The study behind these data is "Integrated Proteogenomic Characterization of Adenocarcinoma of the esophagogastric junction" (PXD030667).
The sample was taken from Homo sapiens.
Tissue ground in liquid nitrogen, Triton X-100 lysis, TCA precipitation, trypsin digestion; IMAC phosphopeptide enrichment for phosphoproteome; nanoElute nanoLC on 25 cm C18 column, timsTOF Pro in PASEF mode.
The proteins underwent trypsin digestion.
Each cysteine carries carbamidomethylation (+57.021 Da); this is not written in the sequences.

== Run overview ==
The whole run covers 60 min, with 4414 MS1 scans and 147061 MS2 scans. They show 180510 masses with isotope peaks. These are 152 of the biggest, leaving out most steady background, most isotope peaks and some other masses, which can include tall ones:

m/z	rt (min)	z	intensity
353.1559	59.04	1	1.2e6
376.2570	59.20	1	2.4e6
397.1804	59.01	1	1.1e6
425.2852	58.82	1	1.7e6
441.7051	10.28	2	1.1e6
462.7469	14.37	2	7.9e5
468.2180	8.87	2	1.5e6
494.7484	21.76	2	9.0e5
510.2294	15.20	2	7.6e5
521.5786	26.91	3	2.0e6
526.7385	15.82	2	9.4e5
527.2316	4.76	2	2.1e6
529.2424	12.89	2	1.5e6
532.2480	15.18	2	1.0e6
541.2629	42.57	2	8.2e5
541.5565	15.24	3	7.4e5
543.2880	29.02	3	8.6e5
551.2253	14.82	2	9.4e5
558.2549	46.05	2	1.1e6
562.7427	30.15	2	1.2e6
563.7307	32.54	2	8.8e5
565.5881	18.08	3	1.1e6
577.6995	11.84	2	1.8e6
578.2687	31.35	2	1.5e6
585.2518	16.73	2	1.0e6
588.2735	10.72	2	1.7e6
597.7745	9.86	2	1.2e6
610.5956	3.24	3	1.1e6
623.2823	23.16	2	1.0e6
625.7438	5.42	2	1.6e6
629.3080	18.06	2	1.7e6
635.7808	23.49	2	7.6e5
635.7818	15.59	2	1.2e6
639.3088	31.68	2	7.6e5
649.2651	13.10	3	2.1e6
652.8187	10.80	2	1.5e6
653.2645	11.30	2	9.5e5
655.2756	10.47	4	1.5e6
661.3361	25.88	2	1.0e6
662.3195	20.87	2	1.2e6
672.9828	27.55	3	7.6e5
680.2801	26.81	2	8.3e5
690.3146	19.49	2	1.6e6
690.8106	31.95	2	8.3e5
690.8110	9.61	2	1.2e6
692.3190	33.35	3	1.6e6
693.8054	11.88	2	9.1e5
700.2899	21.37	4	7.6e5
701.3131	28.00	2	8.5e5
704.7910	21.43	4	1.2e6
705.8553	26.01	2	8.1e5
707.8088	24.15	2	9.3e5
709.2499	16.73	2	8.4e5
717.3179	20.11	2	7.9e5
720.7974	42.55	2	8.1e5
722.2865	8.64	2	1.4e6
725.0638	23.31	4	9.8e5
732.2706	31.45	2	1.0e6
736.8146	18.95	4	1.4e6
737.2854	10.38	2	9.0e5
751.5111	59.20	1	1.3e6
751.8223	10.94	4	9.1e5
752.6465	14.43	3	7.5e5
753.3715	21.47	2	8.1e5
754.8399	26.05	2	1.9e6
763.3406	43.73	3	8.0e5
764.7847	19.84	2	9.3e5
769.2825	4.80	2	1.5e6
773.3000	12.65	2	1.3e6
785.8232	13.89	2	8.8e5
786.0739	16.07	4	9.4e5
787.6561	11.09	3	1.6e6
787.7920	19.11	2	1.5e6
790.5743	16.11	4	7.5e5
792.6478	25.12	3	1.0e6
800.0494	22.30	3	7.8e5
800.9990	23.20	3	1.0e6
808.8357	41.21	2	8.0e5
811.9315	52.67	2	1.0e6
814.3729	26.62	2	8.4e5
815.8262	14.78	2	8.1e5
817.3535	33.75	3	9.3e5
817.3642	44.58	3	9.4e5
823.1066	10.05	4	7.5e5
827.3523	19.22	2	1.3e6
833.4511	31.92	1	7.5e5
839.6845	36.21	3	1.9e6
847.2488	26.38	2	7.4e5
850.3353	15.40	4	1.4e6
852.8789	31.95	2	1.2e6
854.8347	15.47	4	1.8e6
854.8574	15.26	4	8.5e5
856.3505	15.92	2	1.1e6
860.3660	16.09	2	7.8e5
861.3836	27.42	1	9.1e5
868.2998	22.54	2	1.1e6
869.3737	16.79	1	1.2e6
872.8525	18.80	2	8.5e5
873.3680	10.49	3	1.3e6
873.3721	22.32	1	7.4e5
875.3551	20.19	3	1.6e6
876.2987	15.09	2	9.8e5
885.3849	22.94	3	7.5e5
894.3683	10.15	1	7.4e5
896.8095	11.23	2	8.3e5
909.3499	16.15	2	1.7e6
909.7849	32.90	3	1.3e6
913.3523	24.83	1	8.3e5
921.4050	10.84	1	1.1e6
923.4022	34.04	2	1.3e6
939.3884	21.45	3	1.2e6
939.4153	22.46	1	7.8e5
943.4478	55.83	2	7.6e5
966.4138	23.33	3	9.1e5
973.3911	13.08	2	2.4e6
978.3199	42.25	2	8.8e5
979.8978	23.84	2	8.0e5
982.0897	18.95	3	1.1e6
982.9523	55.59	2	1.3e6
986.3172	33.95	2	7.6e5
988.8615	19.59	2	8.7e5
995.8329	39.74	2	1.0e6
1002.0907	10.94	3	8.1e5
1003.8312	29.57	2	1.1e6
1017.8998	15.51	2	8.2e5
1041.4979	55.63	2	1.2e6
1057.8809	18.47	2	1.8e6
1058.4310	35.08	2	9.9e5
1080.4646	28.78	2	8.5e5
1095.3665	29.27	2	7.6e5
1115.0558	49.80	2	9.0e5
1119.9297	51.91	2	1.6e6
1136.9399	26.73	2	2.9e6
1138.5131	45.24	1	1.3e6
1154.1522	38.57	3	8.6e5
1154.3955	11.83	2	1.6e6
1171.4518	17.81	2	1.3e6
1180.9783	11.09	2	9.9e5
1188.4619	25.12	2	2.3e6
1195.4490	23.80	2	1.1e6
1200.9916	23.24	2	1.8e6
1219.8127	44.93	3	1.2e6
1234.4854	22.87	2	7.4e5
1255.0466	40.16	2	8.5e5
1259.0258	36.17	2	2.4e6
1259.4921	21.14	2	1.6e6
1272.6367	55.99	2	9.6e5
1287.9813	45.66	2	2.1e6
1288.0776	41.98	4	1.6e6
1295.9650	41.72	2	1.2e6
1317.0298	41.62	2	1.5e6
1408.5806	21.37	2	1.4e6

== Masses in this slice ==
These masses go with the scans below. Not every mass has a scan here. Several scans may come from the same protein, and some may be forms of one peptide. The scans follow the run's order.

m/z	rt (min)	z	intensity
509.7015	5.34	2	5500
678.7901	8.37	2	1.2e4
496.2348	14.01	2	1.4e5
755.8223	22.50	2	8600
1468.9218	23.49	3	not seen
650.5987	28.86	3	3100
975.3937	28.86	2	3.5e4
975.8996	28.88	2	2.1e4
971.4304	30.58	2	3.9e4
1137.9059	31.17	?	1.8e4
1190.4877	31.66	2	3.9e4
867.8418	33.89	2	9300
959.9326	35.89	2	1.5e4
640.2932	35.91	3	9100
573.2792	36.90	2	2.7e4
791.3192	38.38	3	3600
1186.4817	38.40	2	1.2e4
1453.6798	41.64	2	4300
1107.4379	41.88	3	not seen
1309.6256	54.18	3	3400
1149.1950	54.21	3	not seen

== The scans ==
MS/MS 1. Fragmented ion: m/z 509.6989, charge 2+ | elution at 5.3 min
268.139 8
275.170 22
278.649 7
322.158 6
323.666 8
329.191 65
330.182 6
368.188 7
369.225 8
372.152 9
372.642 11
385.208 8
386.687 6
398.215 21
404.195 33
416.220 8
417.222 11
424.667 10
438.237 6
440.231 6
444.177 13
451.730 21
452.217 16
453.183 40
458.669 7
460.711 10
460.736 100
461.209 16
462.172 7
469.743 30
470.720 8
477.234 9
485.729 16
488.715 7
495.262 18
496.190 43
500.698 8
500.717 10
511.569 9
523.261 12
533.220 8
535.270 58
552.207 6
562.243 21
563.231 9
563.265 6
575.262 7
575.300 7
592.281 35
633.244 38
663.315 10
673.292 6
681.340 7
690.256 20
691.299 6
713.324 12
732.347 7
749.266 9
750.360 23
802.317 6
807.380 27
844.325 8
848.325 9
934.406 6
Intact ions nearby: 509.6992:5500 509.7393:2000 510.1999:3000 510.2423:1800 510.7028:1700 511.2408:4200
Peaks accounted for: none
Candidate sequences: no confident match

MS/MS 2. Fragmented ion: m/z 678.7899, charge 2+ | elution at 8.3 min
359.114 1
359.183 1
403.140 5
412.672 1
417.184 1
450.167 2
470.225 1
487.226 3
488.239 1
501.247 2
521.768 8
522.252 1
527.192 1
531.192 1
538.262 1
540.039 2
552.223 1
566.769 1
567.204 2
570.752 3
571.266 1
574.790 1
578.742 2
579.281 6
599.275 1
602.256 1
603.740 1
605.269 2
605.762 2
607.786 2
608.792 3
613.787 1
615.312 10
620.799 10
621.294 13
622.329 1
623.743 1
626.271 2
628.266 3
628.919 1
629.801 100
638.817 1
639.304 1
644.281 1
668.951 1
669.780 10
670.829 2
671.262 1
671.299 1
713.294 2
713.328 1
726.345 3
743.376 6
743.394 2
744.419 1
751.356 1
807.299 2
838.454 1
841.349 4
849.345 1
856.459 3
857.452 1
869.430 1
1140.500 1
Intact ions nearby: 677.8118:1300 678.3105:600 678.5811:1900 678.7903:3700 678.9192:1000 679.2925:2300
Peaks accounted for: none
Candidate sequences: not identified

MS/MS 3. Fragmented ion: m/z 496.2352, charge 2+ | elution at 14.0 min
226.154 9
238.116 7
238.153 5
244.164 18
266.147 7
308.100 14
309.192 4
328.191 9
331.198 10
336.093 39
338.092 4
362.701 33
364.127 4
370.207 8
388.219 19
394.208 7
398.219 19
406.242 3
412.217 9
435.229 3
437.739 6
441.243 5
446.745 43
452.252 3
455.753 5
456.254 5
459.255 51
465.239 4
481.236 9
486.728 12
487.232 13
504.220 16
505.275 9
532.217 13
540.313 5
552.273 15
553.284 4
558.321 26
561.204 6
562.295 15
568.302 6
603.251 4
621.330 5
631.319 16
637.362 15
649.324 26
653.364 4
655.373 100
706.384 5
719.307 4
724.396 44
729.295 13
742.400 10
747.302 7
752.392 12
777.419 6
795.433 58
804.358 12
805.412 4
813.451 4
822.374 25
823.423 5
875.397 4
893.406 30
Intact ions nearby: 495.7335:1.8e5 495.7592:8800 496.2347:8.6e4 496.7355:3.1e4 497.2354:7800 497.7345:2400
Peaks accounted for: none
Candidate sequences: no confident match

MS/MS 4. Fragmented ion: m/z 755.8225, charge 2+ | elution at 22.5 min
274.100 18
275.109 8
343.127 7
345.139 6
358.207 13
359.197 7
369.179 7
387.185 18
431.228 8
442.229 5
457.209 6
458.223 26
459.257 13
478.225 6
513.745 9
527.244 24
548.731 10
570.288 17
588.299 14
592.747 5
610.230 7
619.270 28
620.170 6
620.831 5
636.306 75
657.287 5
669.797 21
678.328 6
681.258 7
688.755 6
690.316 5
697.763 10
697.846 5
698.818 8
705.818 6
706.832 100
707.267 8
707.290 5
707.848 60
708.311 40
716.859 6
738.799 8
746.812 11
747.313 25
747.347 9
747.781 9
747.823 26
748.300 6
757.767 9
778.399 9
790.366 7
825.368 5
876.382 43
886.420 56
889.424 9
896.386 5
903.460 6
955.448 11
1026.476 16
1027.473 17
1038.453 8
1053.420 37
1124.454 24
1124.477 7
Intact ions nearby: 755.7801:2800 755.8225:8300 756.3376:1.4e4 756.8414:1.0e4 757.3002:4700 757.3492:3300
Peaks accounted for: 706.832 (p-H3PO4++); 886.420 (y9+); 1053.420 (y10+); 619.270 (y12++); 458.223 (b5+); 747.313 (p-NH3++); 527.244 (b6-H3PO4+); 1124.454 (y11+); 669.797 (y13++); 387.185 (b4+); 274.100 (b3+); 1027.473 (y11-H3PO4+ isotope); 570.288 (y6-H2O+); 1026.476 (y11-H3PO4+); 588.299 (y6+); 459.257 (y5+); 358.207 (y4+); 746.812 (p-H2O++); 955.448 (y10-H3PO4+); 513.745 (y11-H3PO4++); 369.179 (b4-H2O+); 678.328 (y14-H3PO4++); 478.225 (y10-H3PO4++); 442.229 (y5-NH3+); 825.368 (b9-H3PO4+)
Candidate sequences: {"GDTLAS(+79.97)PNSETGPGK": 0.99}
From: Rho GTPase-activating protein 25 (ARHGAP25, P42331)

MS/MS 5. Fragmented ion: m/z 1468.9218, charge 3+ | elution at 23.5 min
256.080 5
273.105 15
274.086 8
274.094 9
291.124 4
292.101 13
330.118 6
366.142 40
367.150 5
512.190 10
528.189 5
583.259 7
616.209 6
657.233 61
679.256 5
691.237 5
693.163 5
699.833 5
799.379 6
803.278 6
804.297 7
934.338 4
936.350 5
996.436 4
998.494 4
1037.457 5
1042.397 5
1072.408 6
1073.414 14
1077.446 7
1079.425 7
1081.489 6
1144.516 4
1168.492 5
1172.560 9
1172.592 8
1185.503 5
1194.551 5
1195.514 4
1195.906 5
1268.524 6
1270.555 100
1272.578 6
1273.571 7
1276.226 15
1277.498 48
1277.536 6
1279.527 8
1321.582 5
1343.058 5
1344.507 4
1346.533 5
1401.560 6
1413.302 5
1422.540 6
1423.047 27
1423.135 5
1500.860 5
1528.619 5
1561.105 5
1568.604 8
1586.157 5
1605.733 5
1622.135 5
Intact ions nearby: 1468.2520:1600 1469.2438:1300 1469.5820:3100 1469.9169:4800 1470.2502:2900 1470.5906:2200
Peaks accounted for: none
Candidate sequences: none found

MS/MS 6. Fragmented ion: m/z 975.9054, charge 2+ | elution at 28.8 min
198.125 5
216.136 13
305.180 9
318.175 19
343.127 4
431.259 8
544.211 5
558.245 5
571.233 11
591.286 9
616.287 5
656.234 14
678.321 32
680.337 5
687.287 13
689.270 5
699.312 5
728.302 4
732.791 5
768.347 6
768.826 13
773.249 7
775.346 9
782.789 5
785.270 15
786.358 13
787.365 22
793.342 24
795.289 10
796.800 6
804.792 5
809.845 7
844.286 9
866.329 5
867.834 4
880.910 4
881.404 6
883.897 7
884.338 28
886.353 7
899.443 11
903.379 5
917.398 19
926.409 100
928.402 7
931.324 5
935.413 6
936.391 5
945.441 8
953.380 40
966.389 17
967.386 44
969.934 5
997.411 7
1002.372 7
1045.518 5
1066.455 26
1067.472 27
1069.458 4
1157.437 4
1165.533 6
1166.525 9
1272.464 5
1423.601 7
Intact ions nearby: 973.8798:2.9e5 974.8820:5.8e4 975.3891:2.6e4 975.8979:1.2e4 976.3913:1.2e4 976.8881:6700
Peaks accounted for: 926.409 (p-H3PO4++); 953.380 (y8+); 678.321 (y6+); 884.338 (b8+); 1066.455 (y9+); 793.342 (y7+); 787.365 (b8-H3PO4+ isotope); 318.175 (y3+); 966.389 (p-H2O++); 785.270 (b7+); 656.234 (b6+); 687.287 (b7-H3PO4+); 786.358 (b8-H3PO4+); 216.136 (b2+); 899.443 (b9-H3PO4+); 591.286 (y5+); 775.346 (y7-H2O+); 431.259 (y4+); 997.411 (b9+); 1423.601 (y12+); 1165.533 (y10+); 198.125 (b2-H2O+); 558.245 (b6-H3PO4+); 1272.464 (b11+); 866.329 (b8-H2O+); 867.834 (y15++); 1157.437 (b10+)
Candidate sequences: {"SKS(+79.97)GSEEVLCDSCIGNK selected as M+1": 0.55, "SKSGS(+79.97)EEVLCDSCIGNK selected as M+1": 0.45}
From: Tripartite motif-containing protein 29 (TRIM29, Q14134)

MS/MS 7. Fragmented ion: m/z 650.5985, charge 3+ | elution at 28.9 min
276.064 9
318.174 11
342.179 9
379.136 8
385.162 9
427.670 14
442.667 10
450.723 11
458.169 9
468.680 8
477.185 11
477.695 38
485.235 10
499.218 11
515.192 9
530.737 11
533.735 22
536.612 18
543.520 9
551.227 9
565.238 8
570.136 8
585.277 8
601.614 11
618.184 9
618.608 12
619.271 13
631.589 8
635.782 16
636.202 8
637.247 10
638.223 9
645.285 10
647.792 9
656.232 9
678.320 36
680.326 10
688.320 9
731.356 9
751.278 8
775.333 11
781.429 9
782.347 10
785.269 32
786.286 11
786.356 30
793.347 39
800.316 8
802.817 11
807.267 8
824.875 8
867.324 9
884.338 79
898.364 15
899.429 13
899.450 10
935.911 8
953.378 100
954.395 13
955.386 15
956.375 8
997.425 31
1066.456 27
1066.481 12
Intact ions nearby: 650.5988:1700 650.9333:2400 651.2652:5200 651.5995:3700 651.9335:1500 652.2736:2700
Peaks accounted for: 953.378 (y8+); 884.338 (b8+); 793.347 (y7+); 678.320 (y6+); 785.269 (b7+); 997.425 (b9+); 786.356 (b8-H3PO4+); 1066.456 (y9+); 533.735 (y9++); 775.333 (y7-H2O+); 318.174 (y3+); 477.185 (y8++); 499.218 (b9++); 442.667 (b8++); 899.450 (b9-H3PO4+); 867.324 (b8-NH3+); 638.223 (b6-H2O+); 276.064 (internal CD); 342.179 (b4-H3PO4+); 656.232 (b6+); 647.792 (y11++); 468.680 (y8-NH3++); 751.278 (b13-H2O++)
Candidate sequences: {"S(+79.97)KSGSEEVLCDSCIGNK": 0.50, "SKS(+79.97)GSEEVLCDSCIGNK": 0.45, "SKSGS(+79.97)EEVLCDSCIGNK": 0.05}
From: Tripartite motif-containing protein 29 (TRIM29, Q14134)

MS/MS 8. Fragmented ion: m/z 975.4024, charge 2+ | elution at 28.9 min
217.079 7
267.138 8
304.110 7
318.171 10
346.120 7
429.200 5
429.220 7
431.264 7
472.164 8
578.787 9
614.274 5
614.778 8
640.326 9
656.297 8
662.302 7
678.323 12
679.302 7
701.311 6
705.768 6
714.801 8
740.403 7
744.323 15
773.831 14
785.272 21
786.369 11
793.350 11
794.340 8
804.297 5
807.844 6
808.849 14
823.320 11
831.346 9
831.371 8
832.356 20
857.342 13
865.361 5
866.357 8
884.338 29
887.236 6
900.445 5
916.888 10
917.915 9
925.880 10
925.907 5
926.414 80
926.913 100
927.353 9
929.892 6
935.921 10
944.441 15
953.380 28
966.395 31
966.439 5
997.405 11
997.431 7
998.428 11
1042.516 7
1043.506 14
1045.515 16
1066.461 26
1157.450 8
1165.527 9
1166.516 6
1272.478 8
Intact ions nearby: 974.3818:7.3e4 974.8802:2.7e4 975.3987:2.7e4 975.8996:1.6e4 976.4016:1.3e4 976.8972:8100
Peaks accounted for: 926.913 (p-H3PO4++ isotope); 926.414 (p-H3PO4++); 966.395 (p-H2O++); 884.338 (b8+); 953.380 (y8+); 1066.461 (y9+); 785.272 (b7+); 678.323 (y6+); 786.369 (b8-H3PO4+); 793.350 (y7+); 1165.527 (y10+); 1272.478 (b11+); 1157.450 (b10+); 997.431 (b9+); 431.264 (y4+)
Candidate sequences: {"SKSGS(+79.97)EEVLCDSCIGNK": 0.40, "SKS(+79.97)GSEEVLCDSCIGNK": 0.30, "S(+79.97)KSGSEEVLCDSCIGNK": 0.20}
From: Tripartite motif-containing protein 29 (TRIM29, Q14134)

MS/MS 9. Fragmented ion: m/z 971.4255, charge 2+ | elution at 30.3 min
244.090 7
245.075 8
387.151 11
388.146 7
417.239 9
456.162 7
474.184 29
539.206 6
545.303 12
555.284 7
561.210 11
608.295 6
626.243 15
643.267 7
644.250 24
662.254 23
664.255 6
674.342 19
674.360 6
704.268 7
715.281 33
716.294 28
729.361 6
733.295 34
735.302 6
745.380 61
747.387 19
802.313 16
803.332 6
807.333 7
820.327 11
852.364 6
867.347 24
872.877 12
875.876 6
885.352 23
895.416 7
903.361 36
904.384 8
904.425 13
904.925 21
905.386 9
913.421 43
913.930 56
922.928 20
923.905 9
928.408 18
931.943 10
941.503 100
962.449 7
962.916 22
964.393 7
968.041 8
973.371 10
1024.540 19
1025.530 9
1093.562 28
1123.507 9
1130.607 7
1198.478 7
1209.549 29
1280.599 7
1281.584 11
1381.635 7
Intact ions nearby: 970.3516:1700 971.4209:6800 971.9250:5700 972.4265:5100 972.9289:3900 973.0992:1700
Peaks accounted for: 941.503 (y8+); 745.380 (y6+); 903.361 (b10-H3PO4+); 733.295 (b8+); 715.281 (b8-H2O+); 474.184 (b5+); 1209.549 (y10+); 644.250 (b7-H2O+); 662.254 (b7+); 962.916 (p-NH3++); 1024.540 (y9-H3PO4+); 674.342 (y5+); 802.313 (b9-H2O+); 545.303 (y4+); 387.151 (b4+); 561.210 (b6+); 820.327 (b9+); 417.239 (y3+); 1280.599 (y11+); 1381.635 (y12+); 729.361 (y14-H3PO4++)
Candidate sequences: {"SPSDSSTAST(+79.97)PVAEQIER": 0.95}
From: Drebrin (DBN1, Q16643)

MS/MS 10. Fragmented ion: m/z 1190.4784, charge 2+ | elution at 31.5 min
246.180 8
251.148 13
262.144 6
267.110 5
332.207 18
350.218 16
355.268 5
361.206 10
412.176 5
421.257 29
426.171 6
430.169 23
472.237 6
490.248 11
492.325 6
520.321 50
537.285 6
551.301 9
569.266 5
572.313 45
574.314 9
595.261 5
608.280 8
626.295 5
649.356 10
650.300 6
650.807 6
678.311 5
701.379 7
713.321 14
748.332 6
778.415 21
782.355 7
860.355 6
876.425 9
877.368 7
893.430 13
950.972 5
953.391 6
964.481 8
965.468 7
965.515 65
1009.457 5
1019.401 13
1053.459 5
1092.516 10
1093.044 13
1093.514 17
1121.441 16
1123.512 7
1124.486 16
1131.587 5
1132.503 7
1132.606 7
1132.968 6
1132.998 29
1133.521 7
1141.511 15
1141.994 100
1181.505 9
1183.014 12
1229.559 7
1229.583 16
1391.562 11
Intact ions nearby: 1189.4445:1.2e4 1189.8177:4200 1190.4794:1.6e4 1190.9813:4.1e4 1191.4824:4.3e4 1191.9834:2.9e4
Peaks accounted for: 965.515 (y10+); 572.313 (y6+); 430.169 (b3+); 1141.511 (p-H3PO4++); 713.321 (b6+); 1181.505 (p-H2O++); 608.280 (b5-H2O+); 1229.559 (y12+); 1132.503 (y11+); 782.355 (b7-H2O+); 953.391 (b17++); 1053.459 (b10-H3PO4+); 626.295 (b5+); 1131.587 (y12-H3PO4+); 267.110 (b2+)
Candidate sequences: {"EHYPVSSPSS(+79.97)PS(+79.97)PPAQPGGVSR": 0.45, "EHYPVSS(+79.97)PSSPS(+79.97)PPAQPGGVSR": 0.30, "EHYPVSSPS(+79.97)SPS(+79.97)PPAQPGGVSR": 0.10}
From: Ankyrin repeat domain-containing protein 17 (ANKRD17, O75179)

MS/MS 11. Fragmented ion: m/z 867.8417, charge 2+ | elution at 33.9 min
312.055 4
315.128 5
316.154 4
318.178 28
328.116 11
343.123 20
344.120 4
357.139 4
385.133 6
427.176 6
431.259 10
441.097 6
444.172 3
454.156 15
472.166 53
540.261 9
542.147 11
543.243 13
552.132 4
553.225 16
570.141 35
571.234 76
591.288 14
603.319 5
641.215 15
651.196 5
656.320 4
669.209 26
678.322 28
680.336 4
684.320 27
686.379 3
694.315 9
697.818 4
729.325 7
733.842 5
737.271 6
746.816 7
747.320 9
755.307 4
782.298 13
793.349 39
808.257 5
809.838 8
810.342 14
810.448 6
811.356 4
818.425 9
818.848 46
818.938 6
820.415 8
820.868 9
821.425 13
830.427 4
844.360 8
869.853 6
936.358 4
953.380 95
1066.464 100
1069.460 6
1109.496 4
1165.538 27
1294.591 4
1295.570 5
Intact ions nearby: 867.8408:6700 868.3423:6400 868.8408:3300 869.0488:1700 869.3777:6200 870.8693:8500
Peaks accounted for: 1066.464 (y9+); 953.380 (y8+); 571.234 (b6-H3PO4+); 472.166 (b5-H3PO4+); 818.848 (p-H3PO4++); 793.349 (y7+); 570.141 (b5+); 318.178 (y3+); 678.322 (y6+); 684.320 (b7-H3PO4+); 1165.538 (y10+); 669.209 (b6+); 343.123 (b4-H3PO4+); 641.215 (a6+); 591.288 (y5+); 782.298 (b7+); 542.147 (a5+); 431.259 (y4+); 747.320 (y13-H3PO4++ isotope); 844.360 (b8-H3PO4+); 746.816 (y13-H3PO4++); 441.097 (b4+); 651.196 (b6-H2O+); 552.132 (b5-H2O+); 1294.591 (y11+); 936.358 (y8-NH3+); 312.055 (b3+)
Candidate sequences: {"SGS(+79.97)EEVLCDSCIGNK": 0.85, "S(+79.97)GSEEVLCDSCIGNK": 0.10}
From: Tripartite motif-containing protein 29 (TRIM29, Q14134)

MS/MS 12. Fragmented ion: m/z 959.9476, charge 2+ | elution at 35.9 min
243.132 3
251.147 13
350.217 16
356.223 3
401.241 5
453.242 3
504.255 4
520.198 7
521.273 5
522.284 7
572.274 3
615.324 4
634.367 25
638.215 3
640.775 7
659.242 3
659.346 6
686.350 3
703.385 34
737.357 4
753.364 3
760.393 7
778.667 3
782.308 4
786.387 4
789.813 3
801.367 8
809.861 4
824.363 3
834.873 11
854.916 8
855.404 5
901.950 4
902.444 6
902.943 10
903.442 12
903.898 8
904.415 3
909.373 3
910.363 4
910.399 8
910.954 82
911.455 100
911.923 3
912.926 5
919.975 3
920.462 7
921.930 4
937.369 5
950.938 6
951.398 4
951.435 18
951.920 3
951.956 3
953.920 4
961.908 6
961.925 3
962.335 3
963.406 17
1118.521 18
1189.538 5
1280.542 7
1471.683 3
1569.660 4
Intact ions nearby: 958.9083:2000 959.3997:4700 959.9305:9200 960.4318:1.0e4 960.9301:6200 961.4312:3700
Peaks accounted for: 911.455 (p-H3PO4++ isotope); 910.954 (p-H3PO4++); 703.385 (b7-H3PO4+); 634.367 (b6+); 951.435 (p-NH3++); 1118.521 (y9+); 350.217 (b3+); 251.147 (b2+); 834.873 (y14++); 801.367 (b7+); 760.393 (y6+); 950.938 (p-H2O++); 659.346 (y5+); 521.273 (b5+); 1569.660 (y13+); 504.255 (b5-NH3+); 243.132 (internal EL); 1471.683 (y13-H3PO4+)
Candidate sequences: {"LHVGNIS(+79.97)PTCTNQELR": 0.90}
From: RNA-binding protein 4B (RBM4B, Q9BQ04)

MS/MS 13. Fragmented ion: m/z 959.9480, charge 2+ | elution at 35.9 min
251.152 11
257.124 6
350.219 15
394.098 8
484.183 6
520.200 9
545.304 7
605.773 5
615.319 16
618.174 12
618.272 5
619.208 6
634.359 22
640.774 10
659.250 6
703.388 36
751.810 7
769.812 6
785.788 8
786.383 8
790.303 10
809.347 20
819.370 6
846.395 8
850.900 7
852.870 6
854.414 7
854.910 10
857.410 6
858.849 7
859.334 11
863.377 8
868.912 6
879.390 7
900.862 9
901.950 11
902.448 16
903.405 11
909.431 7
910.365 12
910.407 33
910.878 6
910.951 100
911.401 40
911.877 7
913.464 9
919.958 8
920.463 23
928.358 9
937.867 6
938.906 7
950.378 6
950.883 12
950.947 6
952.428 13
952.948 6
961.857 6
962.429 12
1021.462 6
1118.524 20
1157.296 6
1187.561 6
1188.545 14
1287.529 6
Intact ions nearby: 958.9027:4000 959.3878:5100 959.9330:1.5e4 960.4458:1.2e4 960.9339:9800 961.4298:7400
Same precursor as scan 12 and at about the same time. The peaks in common include that scan's b2+, b3+, b6+ and y9+.
Peaks accounted for: 910.951 (p-H3PO4++); 703.388 (b7-H3PO4+); 634.359 (b6+); 1118.524 (y9+); 350.219 (b3+); 903.405 (y15++); 251.152 (b2+); 854.910 (y15-H3PO4++ isotope); 545.304 (y4+); 854.414 (y15-H3PO4++); 1021.462 (y8+); 950.947 (p-H2O++)
Candidate sequences: {"LHVGNIS(+79.97)PTCTNQELR": 0.80}
From: RNA-binding protein 4B (RBM4B, Q9BQ04), if the peptide is right

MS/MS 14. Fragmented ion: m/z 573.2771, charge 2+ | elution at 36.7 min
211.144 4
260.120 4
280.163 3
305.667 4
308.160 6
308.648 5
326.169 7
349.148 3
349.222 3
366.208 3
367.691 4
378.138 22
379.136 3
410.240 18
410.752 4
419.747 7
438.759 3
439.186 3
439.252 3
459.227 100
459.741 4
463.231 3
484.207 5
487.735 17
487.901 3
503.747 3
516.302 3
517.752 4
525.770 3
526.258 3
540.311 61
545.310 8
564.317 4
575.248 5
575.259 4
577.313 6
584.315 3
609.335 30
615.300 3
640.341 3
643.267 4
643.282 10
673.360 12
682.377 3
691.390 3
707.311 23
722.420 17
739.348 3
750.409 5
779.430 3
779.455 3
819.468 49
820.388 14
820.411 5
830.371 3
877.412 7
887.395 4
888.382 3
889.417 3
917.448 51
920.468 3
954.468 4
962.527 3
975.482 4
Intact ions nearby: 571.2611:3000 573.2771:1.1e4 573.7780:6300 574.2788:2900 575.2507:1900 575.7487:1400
Peaks accounted for: 459.227 (y8++); 540.311 (y5+); 917.448 (y8+); 819.468 (y8-H3PO4+); 609.335 (y6-H3PO4+); 707.311 (y6+); 378.138 (internal PLS(+79.97)); 410.240 (y8-H3PO4++); 722.420 (y7-H3PO4+); 820.388 (y7+); 643.282 (internal PLS(+79.97)PPA); 326.169 (b3+); 308.160 (b3-H2O+); 211.144 (internal IP); 439.252 (b4+)
Candidate sequences: {"DIPLS(+79.97)PPAQK": 0.90}
From: Rho GTPase-activating protein 25 (ARHGAP25, P42331)

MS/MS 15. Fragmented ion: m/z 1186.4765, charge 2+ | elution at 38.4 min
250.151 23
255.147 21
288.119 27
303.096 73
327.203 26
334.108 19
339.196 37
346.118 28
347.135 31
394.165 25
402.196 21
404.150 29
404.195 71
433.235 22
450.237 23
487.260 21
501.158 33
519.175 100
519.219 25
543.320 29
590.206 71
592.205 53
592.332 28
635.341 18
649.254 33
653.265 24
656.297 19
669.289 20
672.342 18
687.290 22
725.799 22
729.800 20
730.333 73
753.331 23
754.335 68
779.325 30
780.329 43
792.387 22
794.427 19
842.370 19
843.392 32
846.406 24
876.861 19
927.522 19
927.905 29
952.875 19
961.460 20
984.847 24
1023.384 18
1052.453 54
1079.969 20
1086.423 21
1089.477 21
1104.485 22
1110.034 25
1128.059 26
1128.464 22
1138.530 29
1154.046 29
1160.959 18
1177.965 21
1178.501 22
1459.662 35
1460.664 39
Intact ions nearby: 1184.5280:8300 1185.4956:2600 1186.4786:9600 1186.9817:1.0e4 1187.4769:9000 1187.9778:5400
Peaks accounted for: 519.175 (b4+); 730.333 (y14-H3PO4++); 303.096 (b2+); 590.206 (b5+); 404.195 (y3+); 1052.453 (y9+); 1460.664 (y14-H3PO4+ isotope); 1459.662 (y14-H3PO4+); 649.254 (internal PDSPHD); 501.158 (b4-H2O+); 779.325 (y14++); 404.150 (b3+); 288.119 (internal TDA); 519.219 (y4+); 753.331 (y6+); 1177.965 (p-NH3++)
Candidate sequences: {"(+42.01)-METDAPQPGLAS(+79.97)PDSPHDPCK": 0.85}
From: RNA-binding protein Musashi homolog 1 (MSI1, O43347)

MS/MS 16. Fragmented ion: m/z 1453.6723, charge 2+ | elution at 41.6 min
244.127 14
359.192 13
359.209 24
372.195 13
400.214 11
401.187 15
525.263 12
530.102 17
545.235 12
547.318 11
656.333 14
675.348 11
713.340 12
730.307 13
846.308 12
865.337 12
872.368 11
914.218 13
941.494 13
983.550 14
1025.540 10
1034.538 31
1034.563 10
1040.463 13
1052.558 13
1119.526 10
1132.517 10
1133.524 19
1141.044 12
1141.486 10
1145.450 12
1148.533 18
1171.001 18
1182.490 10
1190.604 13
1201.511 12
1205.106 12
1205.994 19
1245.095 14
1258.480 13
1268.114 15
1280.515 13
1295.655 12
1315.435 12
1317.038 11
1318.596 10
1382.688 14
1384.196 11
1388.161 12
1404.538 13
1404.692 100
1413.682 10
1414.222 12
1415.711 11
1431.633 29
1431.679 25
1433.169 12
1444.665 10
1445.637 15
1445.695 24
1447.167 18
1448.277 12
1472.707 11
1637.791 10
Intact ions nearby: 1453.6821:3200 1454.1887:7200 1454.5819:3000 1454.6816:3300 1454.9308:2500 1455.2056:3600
Peaks accounted for: 1404.692 (p-H3PO4++); 1034.538 (b10-H3PO4+); 1431.633 (b13+); 1148.533 (y21++); 401.187 (b4+); 1245.095 (y23-NH3++); 656.333 (y5-H2O+); 1040.463 (y19-H2O++); 941.494 (y8+); 525.263 (internal PVAEQ); 1388.161 (y26++); 400.214 (y3-NH3+); 1025.540 (y9-NH3+); 1444.665 (p-H2O++); 1132.517 (b10+)
Candidate sequences: {"MAPTPIPTRS(+79.97)PSDSSTASTPVAEQIER": 0.40, "MAPTPIPTRSPS(+79.97)DSSTASTPVAEQIER": 0.05}
From: Drebrin (DBN1, Q16643), if the peptide is right

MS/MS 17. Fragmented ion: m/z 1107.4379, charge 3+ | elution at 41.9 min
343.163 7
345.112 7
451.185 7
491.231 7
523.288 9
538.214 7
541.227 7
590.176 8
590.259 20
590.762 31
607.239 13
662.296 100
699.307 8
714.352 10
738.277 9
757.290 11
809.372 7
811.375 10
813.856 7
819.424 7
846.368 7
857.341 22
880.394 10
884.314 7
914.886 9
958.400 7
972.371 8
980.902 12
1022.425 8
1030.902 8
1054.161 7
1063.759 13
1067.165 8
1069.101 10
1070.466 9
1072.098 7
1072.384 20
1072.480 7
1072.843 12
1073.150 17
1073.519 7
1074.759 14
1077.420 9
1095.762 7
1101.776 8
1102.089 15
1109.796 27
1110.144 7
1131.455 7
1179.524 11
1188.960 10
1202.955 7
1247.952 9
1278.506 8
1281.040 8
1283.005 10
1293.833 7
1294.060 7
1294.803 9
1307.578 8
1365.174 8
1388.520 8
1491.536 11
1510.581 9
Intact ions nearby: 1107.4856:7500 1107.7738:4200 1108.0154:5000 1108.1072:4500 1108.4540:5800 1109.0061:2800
Peaks accounted for: 662.296 (y6+); 857.341 (b8+); 590.259 (y11++); 1074.759 (p-H3PO4+++); 607.239 (b6-H2O+); 1179.524 (y11+); 1283.005 (y24++); 1188.960 (y22++); 880.394 (y8+); 738.277 (b7-H2O+); 1307.578 (y12+); 1101.776 (p-NH3+++); 451.185 (b4+); 1131.455 (y21++); 538.214 (b5+); 809.372 (y7+)
Candidate sequences: {"TDSFSSMTSDSDTTS(+79.97)PTGQQPSDAFPEDSSK": 0.55, "TDSFSSMTSDS(+79.97)DTTSPTGQQPSDAFPEDSSK": 0.10, "TDSFSSMTSDSDTTSPT(+79.97)GQQPSDAFPEDSSK": 0.10, "TDSFSSMTSDSDTT(+79.97)SPTGQQPSDAFPEDSSK": 0.05}
From: Rho GTPase-activating protein 25 (ARHGAP25, P42331), if the peptide is right

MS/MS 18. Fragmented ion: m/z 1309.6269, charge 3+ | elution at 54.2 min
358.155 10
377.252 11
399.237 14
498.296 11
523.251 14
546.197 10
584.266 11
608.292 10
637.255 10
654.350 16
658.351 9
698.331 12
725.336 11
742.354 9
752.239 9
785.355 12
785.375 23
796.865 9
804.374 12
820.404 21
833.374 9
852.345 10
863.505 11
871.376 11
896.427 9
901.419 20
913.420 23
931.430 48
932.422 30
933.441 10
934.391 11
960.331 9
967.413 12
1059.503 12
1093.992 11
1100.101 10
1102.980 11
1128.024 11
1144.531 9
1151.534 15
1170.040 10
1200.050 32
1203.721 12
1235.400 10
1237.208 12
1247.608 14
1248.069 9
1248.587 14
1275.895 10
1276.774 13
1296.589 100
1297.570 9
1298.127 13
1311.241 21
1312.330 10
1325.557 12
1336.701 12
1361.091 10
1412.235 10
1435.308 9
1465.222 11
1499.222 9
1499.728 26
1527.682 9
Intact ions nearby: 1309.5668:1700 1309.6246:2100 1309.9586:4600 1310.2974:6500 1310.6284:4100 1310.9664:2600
Peaks accounted for: 1296.589 (y23++); 931.430 (b9+); 913.420 (b9-H2O+); 785.375 (b8-H2O+); 1247.608 (y23-H3PO4++); 523.251 (internal PPAQE); 698.331 (b7-H2O+); 1093.992 (y19-NH3++); 1248.069 (y22++)
Candidate sequences: {"ALDEVTSSQPPPLPPPPPPAQETQEPS(+79.97)PILDSEETR": 0.35, "ALDEVTSSQPPPLPPPPPPAQETQEPSPILDS(+79.97)EETR": 0.20}
From: Drebrin (DBN1, Q16643), if the peptide is right

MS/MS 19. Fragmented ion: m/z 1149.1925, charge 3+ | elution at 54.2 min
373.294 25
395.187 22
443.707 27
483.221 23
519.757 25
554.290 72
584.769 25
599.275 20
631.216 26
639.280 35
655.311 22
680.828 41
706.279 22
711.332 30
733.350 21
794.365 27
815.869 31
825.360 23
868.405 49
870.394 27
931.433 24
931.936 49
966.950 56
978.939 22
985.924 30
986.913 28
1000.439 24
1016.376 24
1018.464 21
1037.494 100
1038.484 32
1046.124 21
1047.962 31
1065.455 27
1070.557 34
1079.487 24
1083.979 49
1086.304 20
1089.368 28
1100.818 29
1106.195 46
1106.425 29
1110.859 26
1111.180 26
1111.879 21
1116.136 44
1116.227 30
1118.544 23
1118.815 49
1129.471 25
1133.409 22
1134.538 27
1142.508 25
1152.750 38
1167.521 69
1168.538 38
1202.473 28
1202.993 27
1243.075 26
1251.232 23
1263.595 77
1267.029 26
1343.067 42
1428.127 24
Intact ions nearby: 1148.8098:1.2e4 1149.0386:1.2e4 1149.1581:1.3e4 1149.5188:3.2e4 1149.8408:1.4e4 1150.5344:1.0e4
Peaks accounted for: 1037.494 (y17++); 1167.521 (y10+); 1038.484 (y9+); 1018.464 (b18++)
Candidate sequences: {"CFLTSAFQGANSSKM(+15.99)EIFKNEFWSPSSEAK selected as M+1": 0.30, "CFLTSAFQGANSSKM(+15.99)EIFKN(+0.98)EFWSPSSEAK": 0.20, "CFLTSAFQGAN(+0.98)SSKM(+15.99)EIFKNEFWSPSSEAK": 0.05}
From: Rho GTPase-activating protein 25 (ARHGAP25, P42331), if the peptide is right

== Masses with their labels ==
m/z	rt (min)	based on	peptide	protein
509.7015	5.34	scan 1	unlabelled	-
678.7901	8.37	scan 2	unlabelled	-
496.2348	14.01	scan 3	unlabelled	-
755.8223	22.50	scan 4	GDTLAS(+79.97)PNSETGPGK	ARHGAP25
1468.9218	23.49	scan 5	unlabelled	-
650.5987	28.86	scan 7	S(+79.97)KSGSEEVLCDSCIGNK (site uncertain)	TRIM29
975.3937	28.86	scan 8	SKSGS(+79.97)EEVLCDSCIGNK (site uncertain)	TRIM29
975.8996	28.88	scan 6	SKS(+79.97)GSEEVLCDSCIGNK selected as M+1 (site uncertain)	TRIM29
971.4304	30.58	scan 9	SPSDSSTAST(+79.97)PVAEQIER	DBN1
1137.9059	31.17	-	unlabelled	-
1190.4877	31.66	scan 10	EHYPVSSPSS(+79.97)PS(+79.97)PPAQPGGVSR (site uncertain)	ANKRD17
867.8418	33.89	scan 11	SGS(+79.97)EEVLCDSCIGNK (site uncertain)	TRIM29
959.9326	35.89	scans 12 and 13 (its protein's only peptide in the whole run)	LHVGNIS(+79.97)PTCTNQELR	RBM4B (rests on one peptide)
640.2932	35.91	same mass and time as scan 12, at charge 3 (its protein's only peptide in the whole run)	LHVGNIS(+79.97)PTCTNQELR	RBM4B (rests on one peptide)
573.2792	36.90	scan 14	DIPLS(+79.97)PPAQK	ARHGAP25
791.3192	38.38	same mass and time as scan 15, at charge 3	(+42.01)-METDAPQPGLAS(+79.97)PDSPHDPCK	MSI1
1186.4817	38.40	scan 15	(+42.01)-METDAPQPGLAS(+79.97)PDSPHDPCK	MSI1
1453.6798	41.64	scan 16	MAPTPIPTRS(+79.97)PSDSSTASTPVAEQIER (only a guess)	DBN1, if the peptide is right
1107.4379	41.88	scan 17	TDSFSSMTSDSDTTS(+79.97)PTGQQPSDAFPEDSSK (uncertain)	ARHGAP25, if the peptide is right
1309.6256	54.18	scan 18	ALDEVTSSQPPPLPPPPPPAQETQEPS(+79.97)PILDSEETR (only a guess)	DBN1, if the peptide is right
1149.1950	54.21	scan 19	CFLTSAFQGANSSKM(+15.99)EIFKNEFWSPSSEAK selected as M+1 (only a guess)	ARHGAP25, if the peptide is right

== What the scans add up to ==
- Scans 4 and 14: 2 peptides of Rho GTPase-activating protein 25 (ARHGAP25, P42331). These scans cover residues 358-367 and 528-542 of its 645 residues. Scans 17 and 19 may belong here too.
- Scans 6, 7, 8 and 11: 2 peptides of Tripartite motif-containing protein 29 (TRIM29, Q14134). These scans cover residues 164-180 of its 588 residues.